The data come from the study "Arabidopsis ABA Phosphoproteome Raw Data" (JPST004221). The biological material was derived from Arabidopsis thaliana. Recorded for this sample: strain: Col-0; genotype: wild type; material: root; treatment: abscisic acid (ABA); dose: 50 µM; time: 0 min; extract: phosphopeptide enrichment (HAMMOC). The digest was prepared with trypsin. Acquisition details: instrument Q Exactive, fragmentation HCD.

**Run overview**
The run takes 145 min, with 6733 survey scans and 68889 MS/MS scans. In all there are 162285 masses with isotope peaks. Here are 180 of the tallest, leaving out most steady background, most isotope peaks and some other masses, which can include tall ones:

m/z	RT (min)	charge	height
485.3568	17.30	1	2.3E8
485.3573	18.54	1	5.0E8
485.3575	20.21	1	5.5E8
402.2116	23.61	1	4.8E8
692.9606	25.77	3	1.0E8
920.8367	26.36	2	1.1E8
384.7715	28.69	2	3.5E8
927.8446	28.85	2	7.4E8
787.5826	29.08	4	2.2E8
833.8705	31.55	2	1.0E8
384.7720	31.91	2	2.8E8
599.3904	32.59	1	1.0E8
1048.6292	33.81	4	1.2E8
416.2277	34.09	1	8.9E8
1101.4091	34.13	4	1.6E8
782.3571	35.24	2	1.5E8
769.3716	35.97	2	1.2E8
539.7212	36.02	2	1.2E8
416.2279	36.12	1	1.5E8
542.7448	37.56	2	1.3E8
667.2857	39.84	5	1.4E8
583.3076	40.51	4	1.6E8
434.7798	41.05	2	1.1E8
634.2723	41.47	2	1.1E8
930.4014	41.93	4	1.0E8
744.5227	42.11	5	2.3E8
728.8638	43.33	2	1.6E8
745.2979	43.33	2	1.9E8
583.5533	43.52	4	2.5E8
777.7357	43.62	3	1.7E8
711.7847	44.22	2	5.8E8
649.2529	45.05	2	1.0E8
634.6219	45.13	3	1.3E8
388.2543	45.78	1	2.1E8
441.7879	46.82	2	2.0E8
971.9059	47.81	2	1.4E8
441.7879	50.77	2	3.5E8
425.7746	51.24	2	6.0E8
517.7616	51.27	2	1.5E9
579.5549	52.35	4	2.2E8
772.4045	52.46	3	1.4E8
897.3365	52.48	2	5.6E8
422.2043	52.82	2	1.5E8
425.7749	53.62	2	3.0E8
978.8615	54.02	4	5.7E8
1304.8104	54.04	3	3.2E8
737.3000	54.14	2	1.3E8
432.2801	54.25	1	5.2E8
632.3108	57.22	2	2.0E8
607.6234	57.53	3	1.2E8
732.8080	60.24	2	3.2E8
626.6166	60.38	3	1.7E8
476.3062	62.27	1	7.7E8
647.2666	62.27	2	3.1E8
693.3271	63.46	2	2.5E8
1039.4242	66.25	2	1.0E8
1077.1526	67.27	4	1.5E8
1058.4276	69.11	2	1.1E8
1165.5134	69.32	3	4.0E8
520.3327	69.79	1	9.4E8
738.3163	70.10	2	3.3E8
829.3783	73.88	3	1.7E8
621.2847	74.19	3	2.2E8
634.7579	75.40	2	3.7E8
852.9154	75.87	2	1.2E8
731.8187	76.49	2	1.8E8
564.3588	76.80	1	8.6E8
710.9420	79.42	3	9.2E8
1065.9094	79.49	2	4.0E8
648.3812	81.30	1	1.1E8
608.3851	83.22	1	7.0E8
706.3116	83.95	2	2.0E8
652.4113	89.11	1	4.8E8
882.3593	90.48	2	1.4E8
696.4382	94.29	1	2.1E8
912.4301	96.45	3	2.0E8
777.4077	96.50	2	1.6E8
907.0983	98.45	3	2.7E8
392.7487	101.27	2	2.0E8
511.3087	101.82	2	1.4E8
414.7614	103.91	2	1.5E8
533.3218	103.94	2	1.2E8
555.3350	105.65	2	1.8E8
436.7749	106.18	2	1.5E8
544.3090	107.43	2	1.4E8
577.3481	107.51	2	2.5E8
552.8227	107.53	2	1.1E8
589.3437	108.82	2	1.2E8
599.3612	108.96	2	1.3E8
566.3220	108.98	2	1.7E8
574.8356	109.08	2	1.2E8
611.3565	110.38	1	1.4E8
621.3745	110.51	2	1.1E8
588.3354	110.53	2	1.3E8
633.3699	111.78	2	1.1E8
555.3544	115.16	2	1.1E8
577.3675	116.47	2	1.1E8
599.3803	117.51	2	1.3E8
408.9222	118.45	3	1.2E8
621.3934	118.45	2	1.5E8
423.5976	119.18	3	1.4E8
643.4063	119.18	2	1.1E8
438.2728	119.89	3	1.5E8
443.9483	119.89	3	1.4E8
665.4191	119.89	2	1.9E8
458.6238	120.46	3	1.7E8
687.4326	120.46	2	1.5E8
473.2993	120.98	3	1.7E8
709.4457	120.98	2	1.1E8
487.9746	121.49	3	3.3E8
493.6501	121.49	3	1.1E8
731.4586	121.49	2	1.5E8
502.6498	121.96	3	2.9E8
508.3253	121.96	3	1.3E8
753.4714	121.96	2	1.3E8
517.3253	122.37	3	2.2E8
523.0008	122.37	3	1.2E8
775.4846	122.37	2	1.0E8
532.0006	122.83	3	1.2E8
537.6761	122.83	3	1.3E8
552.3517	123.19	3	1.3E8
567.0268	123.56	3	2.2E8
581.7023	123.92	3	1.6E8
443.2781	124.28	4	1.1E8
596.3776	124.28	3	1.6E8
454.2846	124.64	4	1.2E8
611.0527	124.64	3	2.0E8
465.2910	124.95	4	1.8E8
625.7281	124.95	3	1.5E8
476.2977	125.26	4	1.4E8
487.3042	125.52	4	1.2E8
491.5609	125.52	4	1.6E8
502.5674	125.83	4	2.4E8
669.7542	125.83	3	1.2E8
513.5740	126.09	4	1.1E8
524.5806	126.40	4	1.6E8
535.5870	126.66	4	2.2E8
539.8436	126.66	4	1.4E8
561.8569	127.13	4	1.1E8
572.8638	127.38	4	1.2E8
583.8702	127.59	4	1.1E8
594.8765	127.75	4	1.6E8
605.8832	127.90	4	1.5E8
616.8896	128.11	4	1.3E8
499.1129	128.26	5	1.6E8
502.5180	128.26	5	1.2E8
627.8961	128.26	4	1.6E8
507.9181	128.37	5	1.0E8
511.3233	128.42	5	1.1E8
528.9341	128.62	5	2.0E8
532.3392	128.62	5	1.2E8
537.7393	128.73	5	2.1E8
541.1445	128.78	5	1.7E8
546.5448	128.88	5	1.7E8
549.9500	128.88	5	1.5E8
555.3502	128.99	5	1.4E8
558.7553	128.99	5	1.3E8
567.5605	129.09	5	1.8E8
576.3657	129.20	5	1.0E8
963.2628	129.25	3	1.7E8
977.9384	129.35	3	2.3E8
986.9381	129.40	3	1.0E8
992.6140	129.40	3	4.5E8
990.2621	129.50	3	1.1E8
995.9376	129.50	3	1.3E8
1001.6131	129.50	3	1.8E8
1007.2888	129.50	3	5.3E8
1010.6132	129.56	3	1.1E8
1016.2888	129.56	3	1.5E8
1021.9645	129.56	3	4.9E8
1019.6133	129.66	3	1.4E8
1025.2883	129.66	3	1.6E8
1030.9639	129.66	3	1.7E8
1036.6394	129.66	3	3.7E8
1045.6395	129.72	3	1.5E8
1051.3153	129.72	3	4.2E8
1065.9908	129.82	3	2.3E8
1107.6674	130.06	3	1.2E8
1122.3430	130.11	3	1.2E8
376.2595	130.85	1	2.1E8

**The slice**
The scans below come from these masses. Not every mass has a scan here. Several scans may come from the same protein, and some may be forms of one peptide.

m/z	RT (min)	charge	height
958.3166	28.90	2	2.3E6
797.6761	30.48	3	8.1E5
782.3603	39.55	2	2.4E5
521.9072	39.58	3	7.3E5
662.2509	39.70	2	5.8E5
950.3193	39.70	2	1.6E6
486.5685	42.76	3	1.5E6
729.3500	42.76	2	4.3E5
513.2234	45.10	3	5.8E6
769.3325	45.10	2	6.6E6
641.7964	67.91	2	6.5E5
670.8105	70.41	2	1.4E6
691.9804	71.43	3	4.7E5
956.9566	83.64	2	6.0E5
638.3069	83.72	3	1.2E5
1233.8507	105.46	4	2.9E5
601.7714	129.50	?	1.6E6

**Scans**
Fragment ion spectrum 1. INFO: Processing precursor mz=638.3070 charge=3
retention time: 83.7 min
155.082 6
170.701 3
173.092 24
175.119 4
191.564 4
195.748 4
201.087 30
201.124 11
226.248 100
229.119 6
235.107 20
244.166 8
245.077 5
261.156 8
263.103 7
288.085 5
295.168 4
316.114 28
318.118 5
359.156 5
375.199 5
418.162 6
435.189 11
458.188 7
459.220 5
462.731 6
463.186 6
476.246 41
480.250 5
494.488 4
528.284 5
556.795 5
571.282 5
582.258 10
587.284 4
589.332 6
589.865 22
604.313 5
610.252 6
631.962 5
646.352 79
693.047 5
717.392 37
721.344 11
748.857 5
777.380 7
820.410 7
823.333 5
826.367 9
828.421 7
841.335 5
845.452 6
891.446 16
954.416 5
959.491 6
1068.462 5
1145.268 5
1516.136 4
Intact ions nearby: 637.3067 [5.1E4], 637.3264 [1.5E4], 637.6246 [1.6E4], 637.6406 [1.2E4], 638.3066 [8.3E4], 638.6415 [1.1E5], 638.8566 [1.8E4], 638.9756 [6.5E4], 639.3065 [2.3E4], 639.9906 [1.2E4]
Identified fragments: [(261.156, "y2 +NK"), (375.199, "y3 +N"), (476.246, "y4 +T"), (589.332, "y5 +I"), (295.168, "y5^2"), (646.352, "y6 +G"), (717.392, "y7 +A"), (845.452, "y8 +Q"), (959.491, "y9 +N"), (480.250, "y9^2"), (201.087, "b2 +AE"), (316.114, "b3 +D"), (463.186, "b4 +F"), (610.252, "b5 +F"), (841.335, "b8 +SSG"), (954.416, "b9 +L"), (1068.462, "b10 +N"), (459.220, "y4-NH3"), (828.421, "y8-NH3"), (528.284, "y10-NH3^2"), (556.795, "y11-NH3^2"), (823.333, "b8-H2O"), (173.092, "a2"), (435.189, "a4"), (582.258, "a5"), (235.107, "FS internal"), (245.077, "ED internal"), (263.103, "DF internal")]
Ranked matches:
1) AEDFFSSGLNQAGITNNK (near certain, 99%)
Source protein: Germin-like protein subfamily 1 member 15 (At5g39120, Q9FIC9) (or a close relative)

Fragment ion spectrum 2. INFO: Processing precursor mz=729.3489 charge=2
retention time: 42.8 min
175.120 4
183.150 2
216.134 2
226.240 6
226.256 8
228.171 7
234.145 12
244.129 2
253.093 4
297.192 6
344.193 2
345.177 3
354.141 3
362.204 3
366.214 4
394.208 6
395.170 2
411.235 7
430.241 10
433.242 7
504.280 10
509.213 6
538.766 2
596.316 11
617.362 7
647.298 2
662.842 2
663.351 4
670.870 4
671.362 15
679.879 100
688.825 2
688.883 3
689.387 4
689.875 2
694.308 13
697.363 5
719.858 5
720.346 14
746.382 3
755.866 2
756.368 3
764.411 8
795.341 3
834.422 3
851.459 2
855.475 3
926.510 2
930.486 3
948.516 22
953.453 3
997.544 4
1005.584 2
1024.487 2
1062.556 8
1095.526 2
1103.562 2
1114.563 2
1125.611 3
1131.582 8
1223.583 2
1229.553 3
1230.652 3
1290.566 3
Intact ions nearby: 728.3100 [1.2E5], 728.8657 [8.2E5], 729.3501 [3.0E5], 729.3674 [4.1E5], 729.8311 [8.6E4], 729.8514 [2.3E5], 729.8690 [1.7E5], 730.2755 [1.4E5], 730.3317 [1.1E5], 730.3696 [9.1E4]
Identified fragments: [(175.120, "y1 +R"), (430.241, "y4 +PSA"), (795.341, "y7 +TPS[Phospho]"), (663.351, "b6"), (764.411, "b7 +T"), (596.316, "y6-H3PO4"), (697.363, "y7-H3PO4"), (834.422, "y8-H3PO4"), (538.766, "y10-H3PO4^2"), (930.486, "b9-H3PO4"), (1114.563, "b11-H3PO4"), (720.346, "precursor-H2O^2")]
Ranked matches:
1) GLLNQHTPS[Phospho]PSAR (near certain, 98%)
Source protein: hypothetical protein (AT9943_LOCUS2334, A0A7G2DX04)

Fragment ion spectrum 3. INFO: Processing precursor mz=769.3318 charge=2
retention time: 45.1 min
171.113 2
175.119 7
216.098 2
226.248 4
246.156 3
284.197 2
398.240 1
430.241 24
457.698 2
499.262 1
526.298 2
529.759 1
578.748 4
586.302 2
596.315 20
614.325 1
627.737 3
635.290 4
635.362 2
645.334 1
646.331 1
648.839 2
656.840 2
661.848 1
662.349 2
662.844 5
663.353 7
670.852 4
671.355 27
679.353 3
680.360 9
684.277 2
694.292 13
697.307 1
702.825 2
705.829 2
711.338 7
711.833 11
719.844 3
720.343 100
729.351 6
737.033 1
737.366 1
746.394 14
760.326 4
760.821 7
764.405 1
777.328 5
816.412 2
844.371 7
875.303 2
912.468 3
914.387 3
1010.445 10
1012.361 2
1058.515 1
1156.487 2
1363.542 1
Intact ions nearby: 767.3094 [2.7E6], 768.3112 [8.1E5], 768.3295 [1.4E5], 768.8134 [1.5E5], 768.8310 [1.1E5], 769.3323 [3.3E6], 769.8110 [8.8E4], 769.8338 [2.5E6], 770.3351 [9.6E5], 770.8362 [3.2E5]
Relative to scan 2, this peptide measures about 79.97 Da heavier. The peaks in common include that scan's b6, y1 and y4. Shifted by that mass: scan 2's b7 to 844.371, y7 to 875.303.
Identified fragments: [(175.119, "y1 +R"), (246.156, "y2 +A"), (430.241, "y4 +PS"), (694.292, "y6 +PS[Phospho]"), (875.303, "y7 +T[Phospho]"), (1012.361, "y8 +H"), (627.737, "y10^2 +NQ"), (684.277, "y11^2 +L"), (171.113, "b2 +GL"), (284.197, "b3 +L"), (398.240, "b4 +N"), (526.298, "b5 +Q"), (663.353, "b6 +H"), (844.371, "b7 +T[Phospho]"), (1363.542, "b12"), (499.262, "y5-H3PO4"), (596.315, "y6-H3PO4"), (777.328, "y7-H3PO4"), (914.387, "y8-H3PO4"), (457.698, "y8-H3PO4^2"), (1156.487, "y10-H3PO4"), (578.748, "y10-H3PO4^2"), (635.290, "y11-H3PO4^2"), (646.331, "b6-NH3"), (746.394, "b7-H3PO4"), (1010.445, "b9-H3PO4"), (635.362, "a6"), (720.343, "precursor-H3PO4^2"), (760.326, "precursor-H2O^2"), (760.821, "precursor-NH3^2")]
Ranked matches:
1) GLLNQHT[Phospho]PS[Phospho]PSAR (near certain, 99%)
Source protein: hypothetical protein (AT9943_LOCUS2334, A0A7G2DX04)

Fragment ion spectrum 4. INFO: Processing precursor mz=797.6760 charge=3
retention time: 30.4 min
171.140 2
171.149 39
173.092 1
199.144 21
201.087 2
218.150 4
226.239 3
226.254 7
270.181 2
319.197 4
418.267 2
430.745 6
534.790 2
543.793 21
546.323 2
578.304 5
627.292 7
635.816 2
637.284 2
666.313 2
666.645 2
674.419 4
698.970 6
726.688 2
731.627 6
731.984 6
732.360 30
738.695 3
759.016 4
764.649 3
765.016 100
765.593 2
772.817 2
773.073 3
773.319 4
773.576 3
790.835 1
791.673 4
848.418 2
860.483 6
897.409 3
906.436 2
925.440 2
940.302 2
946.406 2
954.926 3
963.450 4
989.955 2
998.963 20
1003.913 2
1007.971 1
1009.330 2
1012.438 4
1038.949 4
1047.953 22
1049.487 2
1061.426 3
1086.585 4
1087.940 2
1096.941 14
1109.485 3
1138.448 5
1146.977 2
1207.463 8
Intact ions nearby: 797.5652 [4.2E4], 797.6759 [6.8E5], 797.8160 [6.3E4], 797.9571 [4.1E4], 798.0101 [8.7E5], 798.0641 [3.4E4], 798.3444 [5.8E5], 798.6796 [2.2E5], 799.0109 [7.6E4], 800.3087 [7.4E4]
Identified fragments: [(218.150, "y2 +AK"), (319.197, "y3 +T"), (418.267, "y4 +V"), (546.323, "y5 +Q"), (674.419, "y6 +K"), (860.483, "y8 +GE"), (430.745, "y8^2"), (1086.585, "y10 +PE"), (543.793, "y10^2"), (627.292, "y11^2 +S[Phospho]"), (1003.913, "y17^2"), (1061.426, "y18^2 +D"), (1096.941, "y19^2 +A"), (731.627, "y19^3"), (764.649, "y20^3 +V"), (199.144, "b2 +VV"), (270.181, "b3 +A"), (1138.448, "b10"), (534.790, "y10-H2O^2"), (578.304, "y11-H3PO4^2"), (635.816, "y12-H3PO4^2"), (897.409, "y16-H3PO4^2"), (954.926, "y17-H3PO4^2"), (1012.438, "y18-H3PO4^2"), (1047.953, "y19-H3PO4^2"), (1087.940, "y19-H2O^2"), (925.440, "b9-H3PO4"), (1207.463, "b11-H3PO4"), (171.149, "a2"), (765.016, "precursor-H3PO4^3"), (791.673, "precursor-H2O^3"), (173.092, "TA internal")]
Ranked matches:
1) VVADDARS[Phospho]EDS[Phospho]PEGEKQVTAK (near certain, 99%)
Source protein: Uncharacterized protein F8M21_160 (F8M21_160, Q9LXF5)

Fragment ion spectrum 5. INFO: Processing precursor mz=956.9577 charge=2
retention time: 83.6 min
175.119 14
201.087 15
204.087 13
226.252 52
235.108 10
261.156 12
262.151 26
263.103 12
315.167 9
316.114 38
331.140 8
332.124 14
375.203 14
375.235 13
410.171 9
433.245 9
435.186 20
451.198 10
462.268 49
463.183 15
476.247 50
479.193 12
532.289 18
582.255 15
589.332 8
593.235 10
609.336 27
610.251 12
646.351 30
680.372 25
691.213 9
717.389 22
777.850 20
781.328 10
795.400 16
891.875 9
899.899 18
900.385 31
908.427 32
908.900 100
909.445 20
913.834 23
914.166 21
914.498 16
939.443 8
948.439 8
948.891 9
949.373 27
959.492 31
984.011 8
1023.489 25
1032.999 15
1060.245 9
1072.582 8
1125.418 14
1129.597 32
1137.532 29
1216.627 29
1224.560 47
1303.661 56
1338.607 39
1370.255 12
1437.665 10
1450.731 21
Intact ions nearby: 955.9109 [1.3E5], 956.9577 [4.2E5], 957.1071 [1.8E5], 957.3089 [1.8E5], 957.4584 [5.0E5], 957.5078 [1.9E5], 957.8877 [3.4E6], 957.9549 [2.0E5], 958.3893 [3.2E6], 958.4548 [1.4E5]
Same neutral mass as scan 1, in a different charge state and at about the same time. Recurring here: scan 1's b5, y2, y3, y4, y5, y6, y7 and y9.
Identified fragments: [(261.156, "y2 +NK"), (375.203, "y3 +N"), (476.247, "y4 +T"), (589.332, "y5 +I"), (646.351, "y6 +G"), (717.389, "y7 +A"), (959.492, "y9 +NQ"), (1072.582, "y10 +L"), (1129.597, "y11 +G"), (1216.627, "y12 +S"), (1303.661, "y13 +S"), (1450.731, "y14 +F"), (201.087, "b2 +AE"), (316.114, "b3 +D"), (463.183, "b4 +F"), (610.251, "b5 +F"), (1437.665, "b14"), (435.186, "a4"), (582.255, "a5"), (948.439, "precursor-NH3^2"), (410.171, "DFF internal")]
Ranked matches:
1) AEDFFSSGLNQAGITNNK (near certain, 99%)
Source protein: Germin-like protein subfamily 1 member 15 (At5g39120, Q9FIC9) (or a close relative)

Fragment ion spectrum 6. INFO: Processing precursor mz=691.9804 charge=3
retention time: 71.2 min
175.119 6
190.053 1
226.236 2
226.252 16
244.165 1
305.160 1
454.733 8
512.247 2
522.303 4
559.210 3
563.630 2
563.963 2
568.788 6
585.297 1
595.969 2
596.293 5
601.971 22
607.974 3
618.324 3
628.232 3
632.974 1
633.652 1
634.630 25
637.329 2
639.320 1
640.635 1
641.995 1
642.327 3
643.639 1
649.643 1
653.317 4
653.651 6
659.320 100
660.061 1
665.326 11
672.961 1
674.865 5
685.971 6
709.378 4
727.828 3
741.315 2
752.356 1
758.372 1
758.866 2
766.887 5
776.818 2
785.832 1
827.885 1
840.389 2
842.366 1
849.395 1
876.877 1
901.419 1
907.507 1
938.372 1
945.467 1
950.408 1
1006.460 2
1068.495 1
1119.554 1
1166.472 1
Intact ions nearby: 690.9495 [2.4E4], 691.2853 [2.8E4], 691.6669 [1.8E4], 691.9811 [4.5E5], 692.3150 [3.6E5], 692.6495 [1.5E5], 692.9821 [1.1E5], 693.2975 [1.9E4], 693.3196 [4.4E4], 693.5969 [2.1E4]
Identified fragments: [(175.119, "y1 +R"), (522.303, "y4 +TVF"), (637.329, "y5 +D"), (752.356, "y6 +D"), (454.733, "y7^2 +R"), (512.247, "y8^2 +D"), (568.788, "y9^2 +I"), (618.324, "y10^2 +V"), (674.865, "y11^2 +L"), (634.630, "y15^3"), (559.210, "b5"), (1166.472, "b10"), (776.818, "b13^2 +RDD"), (876.877, "b15^2 +TV"), (950.408, "b16^2 +F"), (305.160, "y2-NH3"), (1006.460, "y8-NH3"), (709.378, "y12-H3PO4^2"), (766.887, "y13-H3PO4^2"), (628.232, "b6-H3PO4"), (741.315, "b7-H3PO4"), (840.389, "b8-H3PO4"), (1068.495, "b10-H3PO4"), (727.828, "b13-H3PO4^2"), (827.885, "b15-H3PO4^2"), (901.419, "b16-H3PO4^2"), (659.320, "precursor-H3PO4^3"), (685.971, "precursor-H2O^3")]
Ranked matches:
1) GDDRDS[Phospho]LVIDRDDTVFR (near certain, 99%)
Source protein: Uncharacterized protein F8M21_160 (F8M21_160, Q9LXF5)

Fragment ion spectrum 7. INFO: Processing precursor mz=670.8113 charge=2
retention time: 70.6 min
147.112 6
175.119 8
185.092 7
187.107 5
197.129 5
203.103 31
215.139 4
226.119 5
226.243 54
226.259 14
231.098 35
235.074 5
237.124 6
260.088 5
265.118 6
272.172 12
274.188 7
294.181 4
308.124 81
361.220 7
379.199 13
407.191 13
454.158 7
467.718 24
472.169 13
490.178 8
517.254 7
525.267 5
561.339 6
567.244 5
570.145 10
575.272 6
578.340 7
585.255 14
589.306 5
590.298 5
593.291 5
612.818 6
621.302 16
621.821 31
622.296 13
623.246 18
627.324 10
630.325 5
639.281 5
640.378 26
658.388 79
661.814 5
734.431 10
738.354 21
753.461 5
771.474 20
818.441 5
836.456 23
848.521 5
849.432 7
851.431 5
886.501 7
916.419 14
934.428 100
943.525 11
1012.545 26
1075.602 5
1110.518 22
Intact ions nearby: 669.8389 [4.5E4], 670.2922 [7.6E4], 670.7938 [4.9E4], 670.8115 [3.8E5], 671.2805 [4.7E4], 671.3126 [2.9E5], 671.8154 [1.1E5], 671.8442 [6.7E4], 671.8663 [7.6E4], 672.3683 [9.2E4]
Identified fragments: [(175.119, "y1 +R"), (274.188, "y2 +V"), (361.220, "y3 +S"), (561.339, "y5 +SL"), (658.388, "y6 +P"), (771.474, "y7 +L"), (886.501, "y8 +D"), (943.525, "y9 +G"), (1110.518, "y10 +S[Phospho]"), (231.098, "b2 +TE"), (570.145, "b5 +S[Phospho]GD"), (640.378, "y6-H2O"), (753.461, "y7-H2O"), (1012.545, "y10-H3PO4"), (472.169, "b5-H3PO4"), (585.255, "b6-H3PO4"), (203.103, "a2"), (621.821, "precursor-H3PO4^2")]
Ranked matches:
1) TES[Phospho]GDLPSLSVR (near certain, 99%)
Source protein: Uncharacterized protein (AN1_LOCUS11700, A0A654F3Y5)

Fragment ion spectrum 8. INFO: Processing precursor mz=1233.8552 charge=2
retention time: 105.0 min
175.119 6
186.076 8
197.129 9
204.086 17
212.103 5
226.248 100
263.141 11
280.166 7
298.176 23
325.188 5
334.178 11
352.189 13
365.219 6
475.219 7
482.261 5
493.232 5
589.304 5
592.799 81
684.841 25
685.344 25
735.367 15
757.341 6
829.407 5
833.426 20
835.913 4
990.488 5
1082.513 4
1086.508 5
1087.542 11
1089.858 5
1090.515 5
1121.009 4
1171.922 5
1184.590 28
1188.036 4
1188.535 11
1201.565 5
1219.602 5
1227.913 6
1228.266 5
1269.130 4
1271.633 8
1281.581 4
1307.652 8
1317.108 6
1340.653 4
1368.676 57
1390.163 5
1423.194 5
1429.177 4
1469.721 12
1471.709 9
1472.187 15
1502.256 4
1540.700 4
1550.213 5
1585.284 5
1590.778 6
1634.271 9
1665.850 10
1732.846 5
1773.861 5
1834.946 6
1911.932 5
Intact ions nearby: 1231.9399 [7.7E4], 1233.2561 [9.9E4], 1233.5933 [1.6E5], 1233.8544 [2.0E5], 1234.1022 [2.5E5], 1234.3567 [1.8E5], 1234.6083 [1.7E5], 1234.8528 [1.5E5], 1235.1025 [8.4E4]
Identified fragments: none made
Ranked matches: no reliable match

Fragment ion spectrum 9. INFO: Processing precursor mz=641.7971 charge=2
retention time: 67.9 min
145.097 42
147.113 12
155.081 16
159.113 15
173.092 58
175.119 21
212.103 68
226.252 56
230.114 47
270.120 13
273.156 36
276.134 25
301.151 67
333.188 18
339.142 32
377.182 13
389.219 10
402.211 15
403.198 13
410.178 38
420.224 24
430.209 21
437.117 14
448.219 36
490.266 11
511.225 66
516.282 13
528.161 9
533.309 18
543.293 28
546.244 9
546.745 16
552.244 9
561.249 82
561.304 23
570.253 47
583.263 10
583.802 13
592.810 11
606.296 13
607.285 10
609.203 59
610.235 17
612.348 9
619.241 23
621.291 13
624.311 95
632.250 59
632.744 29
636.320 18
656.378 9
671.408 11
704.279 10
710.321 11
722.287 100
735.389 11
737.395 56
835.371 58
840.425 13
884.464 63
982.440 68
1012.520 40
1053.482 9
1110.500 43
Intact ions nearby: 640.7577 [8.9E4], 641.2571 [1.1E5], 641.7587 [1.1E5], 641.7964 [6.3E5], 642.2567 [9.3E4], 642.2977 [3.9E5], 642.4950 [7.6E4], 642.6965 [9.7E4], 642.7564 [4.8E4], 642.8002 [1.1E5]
Identified fragments: [(270.120, "y2 +HN"), (437.117, "y3 +S[Phospho]"), (609.203, "y5 +TA"), (722.287, "y6 +L"), (835.371, "y7 +I"), (982.440, "y8 +F"), (1053.482, "y9 +A"), (1110.500, "y10 +G"), (173.092, "b2 +AT"), (230.114, "b3 +G"), (301.151, "b4 +A"), (448.219, "b5 +F"), (561.304, "b6 +I"), (339.142, "y3-H3PO4"), (410.178, "y4-H3PO4"), (511.225, "y5-H3PO4"), (624.311, "y6-H3PO4"), (704.279, "y6-H2O"), (737.395, "y7-H3PO4"), (884.464, "y8-H3PO4"), (1012.520, "y10-H3PO4"), (546.745, "y10-H2O^2"), (155.081, "b2-H2O"), (212.103, "b3-H2O"), (430.209, "b5-H2O"), (543.293, "b6-H2O"), (656.378, "b7-H2O"), (145.097, "a2"), (273.156, "a4"), (420.224, "a5"), (533.309, "a6"), (592.810, "precursor-H3PO4^2"), (276.134, "GAF internal"), (377.182, "TGAF internal"), (389.219, "GAFI internal")]
Ranked matches:
1) ATGAFILTAS[Phospho]HN (near certain, 99%)
Source protein: Probable phosphoglucomutase, cytoplasmic 2 (At1g70730, Q9SGC1) (or a close relative)

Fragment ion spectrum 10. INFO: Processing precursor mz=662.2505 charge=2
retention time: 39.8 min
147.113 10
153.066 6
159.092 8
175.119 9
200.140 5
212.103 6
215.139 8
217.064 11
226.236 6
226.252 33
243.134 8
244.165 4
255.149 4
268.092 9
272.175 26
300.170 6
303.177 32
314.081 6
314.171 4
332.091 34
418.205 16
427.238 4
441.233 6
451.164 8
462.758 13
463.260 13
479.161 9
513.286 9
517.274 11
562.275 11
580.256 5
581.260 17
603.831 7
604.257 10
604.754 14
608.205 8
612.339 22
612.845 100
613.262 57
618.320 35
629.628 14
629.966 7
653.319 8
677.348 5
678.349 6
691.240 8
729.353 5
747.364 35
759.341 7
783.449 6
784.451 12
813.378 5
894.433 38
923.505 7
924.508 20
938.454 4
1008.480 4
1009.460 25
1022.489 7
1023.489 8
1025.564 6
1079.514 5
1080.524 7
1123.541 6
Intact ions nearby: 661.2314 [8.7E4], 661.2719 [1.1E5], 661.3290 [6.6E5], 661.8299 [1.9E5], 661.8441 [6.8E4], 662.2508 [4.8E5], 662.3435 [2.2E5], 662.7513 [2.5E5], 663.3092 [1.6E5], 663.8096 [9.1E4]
Identified fragments: [(175.119, "y1 +R"), (303.177, "y2 +Q"), (418.205, "y3 +D"), (517.274, "y4 +V"), (618.320, "y5 +T"), (747.364, "y6 +E"), (894.433, "y7 +F"), (1009.460, "y8 +D"), (729.353, "y6-H2O"), (217.064, "b2-H3PO4"), (332.091, "b3-H3PO4"), (479.161, "b4-H3PO4"), (608.205, "b5-H3PO4"), (613.262, "precursor-H3PO4^2")]
Ranked matches:
1) S[Phospho]M[Oxidation]DFETVDQR (near certain, 99%)
Source protein: hypothetical protein (AT9943_LOCUS2334, A0A7G2DX04)

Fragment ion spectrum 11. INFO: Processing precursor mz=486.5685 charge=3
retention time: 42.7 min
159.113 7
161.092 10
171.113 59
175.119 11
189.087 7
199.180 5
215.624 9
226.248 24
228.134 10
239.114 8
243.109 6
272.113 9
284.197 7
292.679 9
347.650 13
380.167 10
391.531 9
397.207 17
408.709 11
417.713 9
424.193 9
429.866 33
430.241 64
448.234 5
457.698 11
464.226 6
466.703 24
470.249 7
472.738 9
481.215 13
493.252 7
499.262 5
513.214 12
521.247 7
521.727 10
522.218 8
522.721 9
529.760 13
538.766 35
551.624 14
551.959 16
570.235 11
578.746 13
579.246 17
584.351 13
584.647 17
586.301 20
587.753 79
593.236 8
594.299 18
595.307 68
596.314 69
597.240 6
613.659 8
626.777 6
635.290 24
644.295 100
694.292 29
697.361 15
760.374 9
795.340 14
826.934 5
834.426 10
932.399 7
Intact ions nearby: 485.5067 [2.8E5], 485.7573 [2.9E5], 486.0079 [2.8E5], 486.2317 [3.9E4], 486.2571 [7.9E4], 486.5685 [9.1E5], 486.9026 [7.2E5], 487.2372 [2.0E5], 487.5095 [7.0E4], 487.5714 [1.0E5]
Same neutral mass as scan 2, at another charge and at about the same time. Recurring here: scan 2's y1, y4 and y7.
Identified fragments: [(175.119, "y1 +R"), (430.241, "y4 +PSA"), (215.624, "y4^2"), (597.240, "y5 +S[Phospho]"), (694.292, "y6 +P"), (347.650, "y6^2"), (795.340, "y7 +T"), (932.399, "y8 +H"), (466.703, "y8^2"), (587.753, "y10^2 +NQ"), (644.295, "y11^2 +L"), (429.866, "y11^3"), (171.113, "b2 +GL"), (284.197, "b3 +L"), (499.262, "y5-H3PO4"), (596.314, "y6-H3PO4"), (697.361, "y7-H3PO4"), (834.426, "y8-H3PO4"), (417.713, "y8-H3PO4^2"), (457.698, "y8-H2O^2"), (521.727, "y9-H2O^2"), (522.218, "y9-NH3^2"), (538.766, "y10-H3PO4^2"), (578.746, "y10-H2O^2"), (579.246, "y10-NH3^2"), (595.307, "y11-H3PO4^2"), (635.290, "y11-H2O^2"), (228.134, "LN internal"), (239.114, "HT internal"), (243.109, "NQ internal"), (380.167, "NQH internal"), (464.226, "QHTP internal"), (481.215, "NQHT internal"), (493.252, "LNQH internal"), (522.721, "y9-NH3^2 isotope")]
Ranked matches:
1) GLLNQHTPS[Phospho]PSAR (near certain, 99%)
Source protein: hypothetical protein (AT9943_LOCUS2334, A0A7G2DX04)

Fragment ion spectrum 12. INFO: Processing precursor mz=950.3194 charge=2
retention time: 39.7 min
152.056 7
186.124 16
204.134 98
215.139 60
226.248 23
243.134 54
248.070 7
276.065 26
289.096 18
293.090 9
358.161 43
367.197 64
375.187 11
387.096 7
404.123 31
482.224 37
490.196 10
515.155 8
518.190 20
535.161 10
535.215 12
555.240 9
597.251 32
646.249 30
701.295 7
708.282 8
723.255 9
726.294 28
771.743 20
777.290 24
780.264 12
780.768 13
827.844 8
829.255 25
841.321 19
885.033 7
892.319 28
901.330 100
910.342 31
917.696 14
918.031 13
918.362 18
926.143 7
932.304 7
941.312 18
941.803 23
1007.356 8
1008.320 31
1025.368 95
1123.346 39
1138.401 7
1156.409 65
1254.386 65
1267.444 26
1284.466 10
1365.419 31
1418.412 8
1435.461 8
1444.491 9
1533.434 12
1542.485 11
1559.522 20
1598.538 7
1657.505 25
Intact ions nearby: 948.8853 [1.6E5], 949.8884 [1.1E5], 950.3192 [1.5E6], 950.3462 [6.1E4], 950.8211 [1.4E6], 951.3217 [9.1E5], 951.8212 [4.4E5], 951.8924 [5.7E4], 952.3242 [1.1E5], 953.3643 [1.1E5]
Identified fragments: [(204.134, "y2 +GK"), (367.197, "y3 +Y"), (482.224, "y4 +D"), (597.251, "y5 +D"), (726.294, "y6 +E"), (841.321, "y7 +D"), (1008.320, "y8 +S[Phospho]"), (1123.346, "y9 +D"), (1254.386, "y10 +M"), (1542.485, "y12 +C[Carbamidomethyl]Q"), (771.743, "y12^2"), (1657.505, "y13 +D"), (829.255, "y13^2"), (243.134, "b2 +LE"), (358.161, "b3 +D"), (518.190, "b4 +C[Carbamidomethyl]"), (646.249, "b5 +Q"), (777.290, "b6 +M"), (892.319, "b7 +D"), (1418.412, "b11"), (1533.434, "b12 +D"), (186.124, "y2-H2O"), (708.282, "y6-H2O"), (910.342, "y8-H3PO4"), (1025.368, "y9-H3PO4"), (1156.409, "y10-H3PO4"), (1284.466, "y11-H3PO4"), (1365.419, "y11-NH3"), (1444.491, "y12-H3PO4"), (1559.522, "y13-H3PO4"), (780.264, "y13-H3PO4^2"), (1435.461, "b12-H3PO4"), (1598.538, "b13-H3PO4"), (215.139, "a2"), (490.196, "a4"), (901.330, "precursor-H3PO4^2"), (941.312, "precursor-H2O^2"), (941.803, "precursor-NH3^2"), (248.070, "DC[Carbamidomethyl]-CO internal"), (276.065, "DC[Carbamidomethyl] internal"), (289.096, "C[Carbamidomethyl]Q internal"), (404.123, "DC[Carbamidomethyl]Q internal"), (535.161, "DC[Carbamidomethyl]QM internal"), (780.768, "y13-H3PO4^2 isotope")]
Ranked matches:
1) LEDC[Carbamidomethyl]QMDS[Phospho]DEDDYGK (near certain, 99%)
Source protein: hypothetical protein (AT9943_LOCUS2334, A0A7G2DX04)

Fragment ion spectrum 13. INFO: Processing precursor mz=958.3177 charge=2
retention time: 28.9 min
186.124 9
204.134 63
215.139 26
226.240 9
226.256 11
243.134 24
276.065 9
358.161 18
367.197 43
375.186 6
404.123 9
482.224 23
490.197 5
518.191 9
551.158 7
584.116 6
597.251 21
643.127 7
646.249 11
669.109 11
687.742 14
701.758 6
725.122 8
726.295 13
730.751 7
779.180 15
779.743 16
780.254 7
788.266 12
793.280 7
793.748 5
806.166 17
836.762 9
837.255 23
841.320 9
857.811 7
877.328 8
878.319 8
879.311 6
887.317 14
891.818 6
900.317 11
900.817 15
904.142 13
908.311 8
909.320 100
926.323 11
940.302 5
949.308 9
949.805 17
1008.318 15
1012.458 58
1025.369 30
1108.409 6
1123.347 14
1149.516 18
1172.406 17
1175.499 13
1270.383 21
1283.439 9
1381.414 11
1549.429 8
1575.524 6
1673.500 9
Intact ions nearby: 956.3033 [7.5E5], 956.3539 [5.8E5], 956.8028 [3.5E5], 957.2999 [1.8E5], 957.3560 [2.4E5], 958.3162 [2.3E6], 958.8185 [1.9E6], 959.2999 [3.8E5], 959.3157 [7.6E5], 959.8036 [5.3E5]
Compared with scan 12, the neutral mass is about 16.00 Da heavier. The peaks in common include scan 12's y2, y3, y4, y5, y6, y7, y8 and y9. Moved by the same mass, divided by the ion's charge: scan 12's b6 to 793.280, b7 to 908.311, b12 to 1549.429, y10 to 1270.383, y12^2 to 779.743.
Identified fragments: [(204.134, "y2 +GK"), (367.197, "y3 +Y"), (482.224, "y4 +D"), (597.251, "y5 +D"), (726.295, "y6 +E"), (841.320, "y7 +D"), (1008.318, "y8 +S[Phospho]"), (1123.347, "y9 +D"), (1270.383, "y10 +M[Oxidation]"), (779.743, "y12^2 +C[Carbamidomethyl]Q"), (1673.500, "y13 +D"), (837.255, "y13^2"), (243.134, "b2 +LE"), (358.161, "b3 +D"), (518.191, "b4 +C[Carbamidomethyl]"), (646.249, "b5 +Q"), (793.280, "b6 +M[Oxidation]"), (908.311, "b7 +D"), (1549.429, "b12"), (186.124, "y2-H2O"), (1025.369, "y9-H3PO4"), (1172.406, "y10-H3PO4"), (1381.414, "y11-NH3"), (730.751, "y12-H3PO4^2"), (1575.524, "y13-H3PO4"), (788.266, "y13-H3PO4^2"), (215.139, "a2"), (490.197, "a4"), (909.320, "precursor-H3PO4^2"), (949.308, "precursor-H2O^2"), (949.805, "precursor-NH3^2"), (276.065, "DC[Carbamidomethyl] internal"), (404.123, "DC[Carbamidomethyl]Q internal"), (551.158, "DC[Carbamidomethyl]QM[Oxidation] internal")]
Ranked matches:
1) LEDC[Carbamidomethyl]QM[Oxidation]DS[Phospho]DEDDYGK (near certain, 99%)
Source protein: hypothetical protein (AT9943_LOCUS2334, A0A7G2DX04)

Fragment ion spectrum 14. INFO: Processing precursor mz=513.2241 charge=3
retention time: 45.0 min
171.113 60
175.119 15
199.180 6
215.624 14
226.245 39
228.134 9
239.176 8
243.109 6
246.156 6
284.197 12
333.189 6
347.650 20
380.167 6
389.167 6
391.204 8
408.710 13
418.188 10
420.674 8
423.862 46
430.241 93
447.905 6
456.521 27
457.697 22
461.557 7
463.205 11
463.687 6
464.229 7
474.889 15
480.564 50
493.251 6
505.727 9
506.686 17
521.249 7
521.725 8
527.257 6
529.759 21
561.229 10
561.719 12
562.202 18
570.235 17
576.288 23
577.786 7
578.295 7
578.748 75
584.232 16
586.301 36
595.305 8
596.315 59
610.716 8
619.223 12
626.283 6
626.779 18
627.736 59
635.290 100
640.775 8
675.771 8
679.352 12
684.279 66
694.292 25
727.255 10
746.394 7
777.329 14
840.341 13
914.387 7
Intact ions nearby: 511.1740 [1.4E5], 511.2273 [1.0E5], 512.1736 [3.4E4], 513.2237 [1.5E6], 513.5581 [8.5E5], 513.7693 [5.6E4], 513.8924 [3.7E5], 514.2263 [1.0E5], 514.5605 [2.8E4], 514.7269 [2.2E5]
Same neutral mass as scan 3, at another charge and at about the same time. Shared peaks include that scan's b2, b3, y1, y2, y4, y6, y10^2 and y11^2.
Identified fragments: [(175.119, "y1 +R"), (246.156, "y2 +A"), (333.189, "y3 +S"), (430.241, "y4 +P"), (215.624, "y4^2"), (694.292, "y6 +PS[Phospho]"), (347.650, "y6^2"), (506.686, "y8^2 +HT[Phospho]"), (627.736, "y10^2 +NQ"), (684.279, "y11^2 +L"), (456.521, "y11^3"), (171.113, "b2 +GL"), (284.197, "b3 +L"), (596.315, "y6-H3PO4"), (777.329, "y7-H3PO4"), (389.167, "y7-H3PO4^2"), (914.387, "y8-H3PO4"), (457.697, "y8-H3PO4^2"), (521.725, "y9-H3PO4^2"), (562.202, "y9-NH3^2"), (578.748, "y10-H3PO4^2"), (619.223, "y10-NH3^2"), (635.290, "y11-H3PO4^2"), (675.771, "y11-NH3^2"), (746.394, "b7-H3PO4"), (505.727, "b9-H3PO4^2"), (480.564, "precursor-H3PO4^3"), (228.134, "LN internal"), (243.109, "NQ internal"), (380.167, "NQH internal"), (493.251, "LNQH internal")]
Ranked matches:
1) GLLNQHT[Phospho]PS[Phospho]PSAR (near certain, 99%)
Source protein: hypothetical protein (AT9943_LOCUS2334, A0A7G2DX04)

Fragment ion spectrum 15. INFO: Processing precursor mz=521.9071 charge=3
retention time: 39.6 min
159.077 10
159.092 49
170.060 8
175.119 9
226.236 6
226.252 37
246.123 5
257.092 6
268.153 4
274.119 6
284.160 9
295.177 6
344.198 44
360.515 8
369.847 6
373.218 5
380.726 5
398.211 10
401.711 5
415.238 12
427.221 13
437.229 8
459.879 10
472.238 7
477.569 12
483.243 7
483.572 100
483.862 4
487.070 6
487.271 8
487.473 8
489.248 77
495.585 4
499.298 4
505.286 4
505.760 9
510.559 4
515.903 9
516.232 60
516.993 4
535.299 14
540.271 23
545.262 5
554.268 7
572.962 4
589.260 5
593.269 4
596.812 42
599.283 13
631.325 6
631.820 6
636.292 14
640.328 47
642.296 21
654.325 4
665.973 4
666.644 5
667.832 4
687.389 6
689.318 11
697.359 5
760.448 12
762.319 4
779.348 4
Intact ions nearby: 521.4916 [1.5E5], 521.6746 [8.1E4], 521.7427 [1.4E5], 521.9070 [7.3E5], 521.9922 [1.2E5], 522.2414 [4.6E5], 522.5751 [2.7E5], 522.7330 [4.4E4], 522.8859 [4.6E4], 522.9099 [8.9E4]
Identified fragments: [(175.119, "y1 +R"), (373.218, "y3 +PT"), (687.389, "y6 +GTR"), (344.198, "y6^2"), (401.711, "y7^2 +D"), (437.229, "y8^2 +A"), (505.760, "y9^2 +H"), (589.260, "y10^2 +S[Phospho]"), (689.318, "y12^2 +SL"), (459.879, "y12^3"), (274.119, "b2 +WS"), (540.271, "y10-H3PO4^2"), (596.812, "y11-H3PO4^2"), (640.328, "y12-H3PO4^2"), (779.348, "b7-H3PO4"), (246.123, "a2"), (489.248, "precursor-H3PO4^3"), (515.903, "precursor-H2O^3"), (516.232, "precursor-NH3^3"), (159.077, "GT internal"), (159.092, "W immonium")]
Ranked matches:
1) WSLS[Phospho]HADGTRPTR (near certain, 99%)
Source protein: F3L24.22 protein (F3L24.22, Q9SR28)

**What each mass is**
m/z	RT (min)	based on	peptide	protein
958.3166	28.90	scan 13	LEDC[Carbamidomethyl]QM[Oxidation]DS[Phospho]DEDDYGK	hypothetical protein (A0A7G2DX04)
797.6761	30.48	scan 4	VVADDARS[Phospho]EDS[Phospho]PEGEKQVTAK	Uncharacterized protein F8M21_160 (Q9LXF5)
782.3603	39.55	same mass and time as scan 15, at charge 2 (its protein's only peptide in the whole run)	WSLS[Phospho]HADGTRPTR	F3L24.22 (rests on one peptide)
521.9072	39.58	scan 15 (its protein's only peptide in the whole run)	WSLS[Phospho]HADGTRPTR	F3L24.22 (rests on one peptide)
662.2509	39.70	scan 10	S[Phospho]M[Oxidation]DFETVDQR	hypothetical protein (A0A7G2DX04)
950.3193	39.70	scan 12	LEDC[Carbamidomethyl]QMDS[Phospho]DEDDYGK	hypothetical protein (A0A7G2DX04)
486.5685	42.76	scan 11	GLLNQHTPS[Phospho]PSAR	hypothetical protein (A0A7G2DX04)
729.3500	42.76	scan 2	GLLNQHTPS[Phospho]PSAR	hypothetical protein (A0A7G2DX04)
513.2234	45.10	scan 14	GLLNQHT[Phospho]PS[Phospho]PSAR	hypothetical protein (A0A7G2DX04)
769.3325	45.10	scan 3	GLLNQHT[Phospho]PS[Phospho]PSAR	hypothetical protein (A0A7G2DX04)
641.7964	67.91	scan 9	ATGAFILTAS[Phospho]HN	At1g70730 (or a close relative)
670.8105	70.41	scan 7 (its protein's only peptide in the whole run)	TES[Phospho]GDLPSLSVR	Uncharacterized protein (A0A654F3Y5) (rests on one peptide)
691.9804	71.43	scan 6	GDDRDS[Phospho]LVIDRDDTVFR	Uncharacterized protein F8M21_160 (Q9LXF5)
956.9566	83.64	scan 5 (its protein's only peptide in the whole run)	AEDFFSSGLNQAGITNNK	At5g39120 (or a close relative) (rests on one peptide)
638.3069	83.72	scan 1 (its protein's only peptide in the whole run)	AEDFFSSGLNQAGITNNK	At5g39120 (or a close relative) (rests on one peptide)
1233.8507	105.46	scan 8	unlabelled	-
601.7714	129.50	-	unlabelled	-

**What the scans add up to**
- Scans 2, 3, 10, 11, 12, 13 and 14: 3 peptides of hypothetical protein (AT9943_LOCUS2334, A0A7G2DX04). These scans cover residues 390-404, 435-444 and 456-468 of its 1973 residues.
- Scans 4 and 6: 2 peptides of Uncharacterized protein F8M21_160 (F8M21_160, Q9LXF5). These scans cover residues 37-53 and 130-150 of its 568 residues.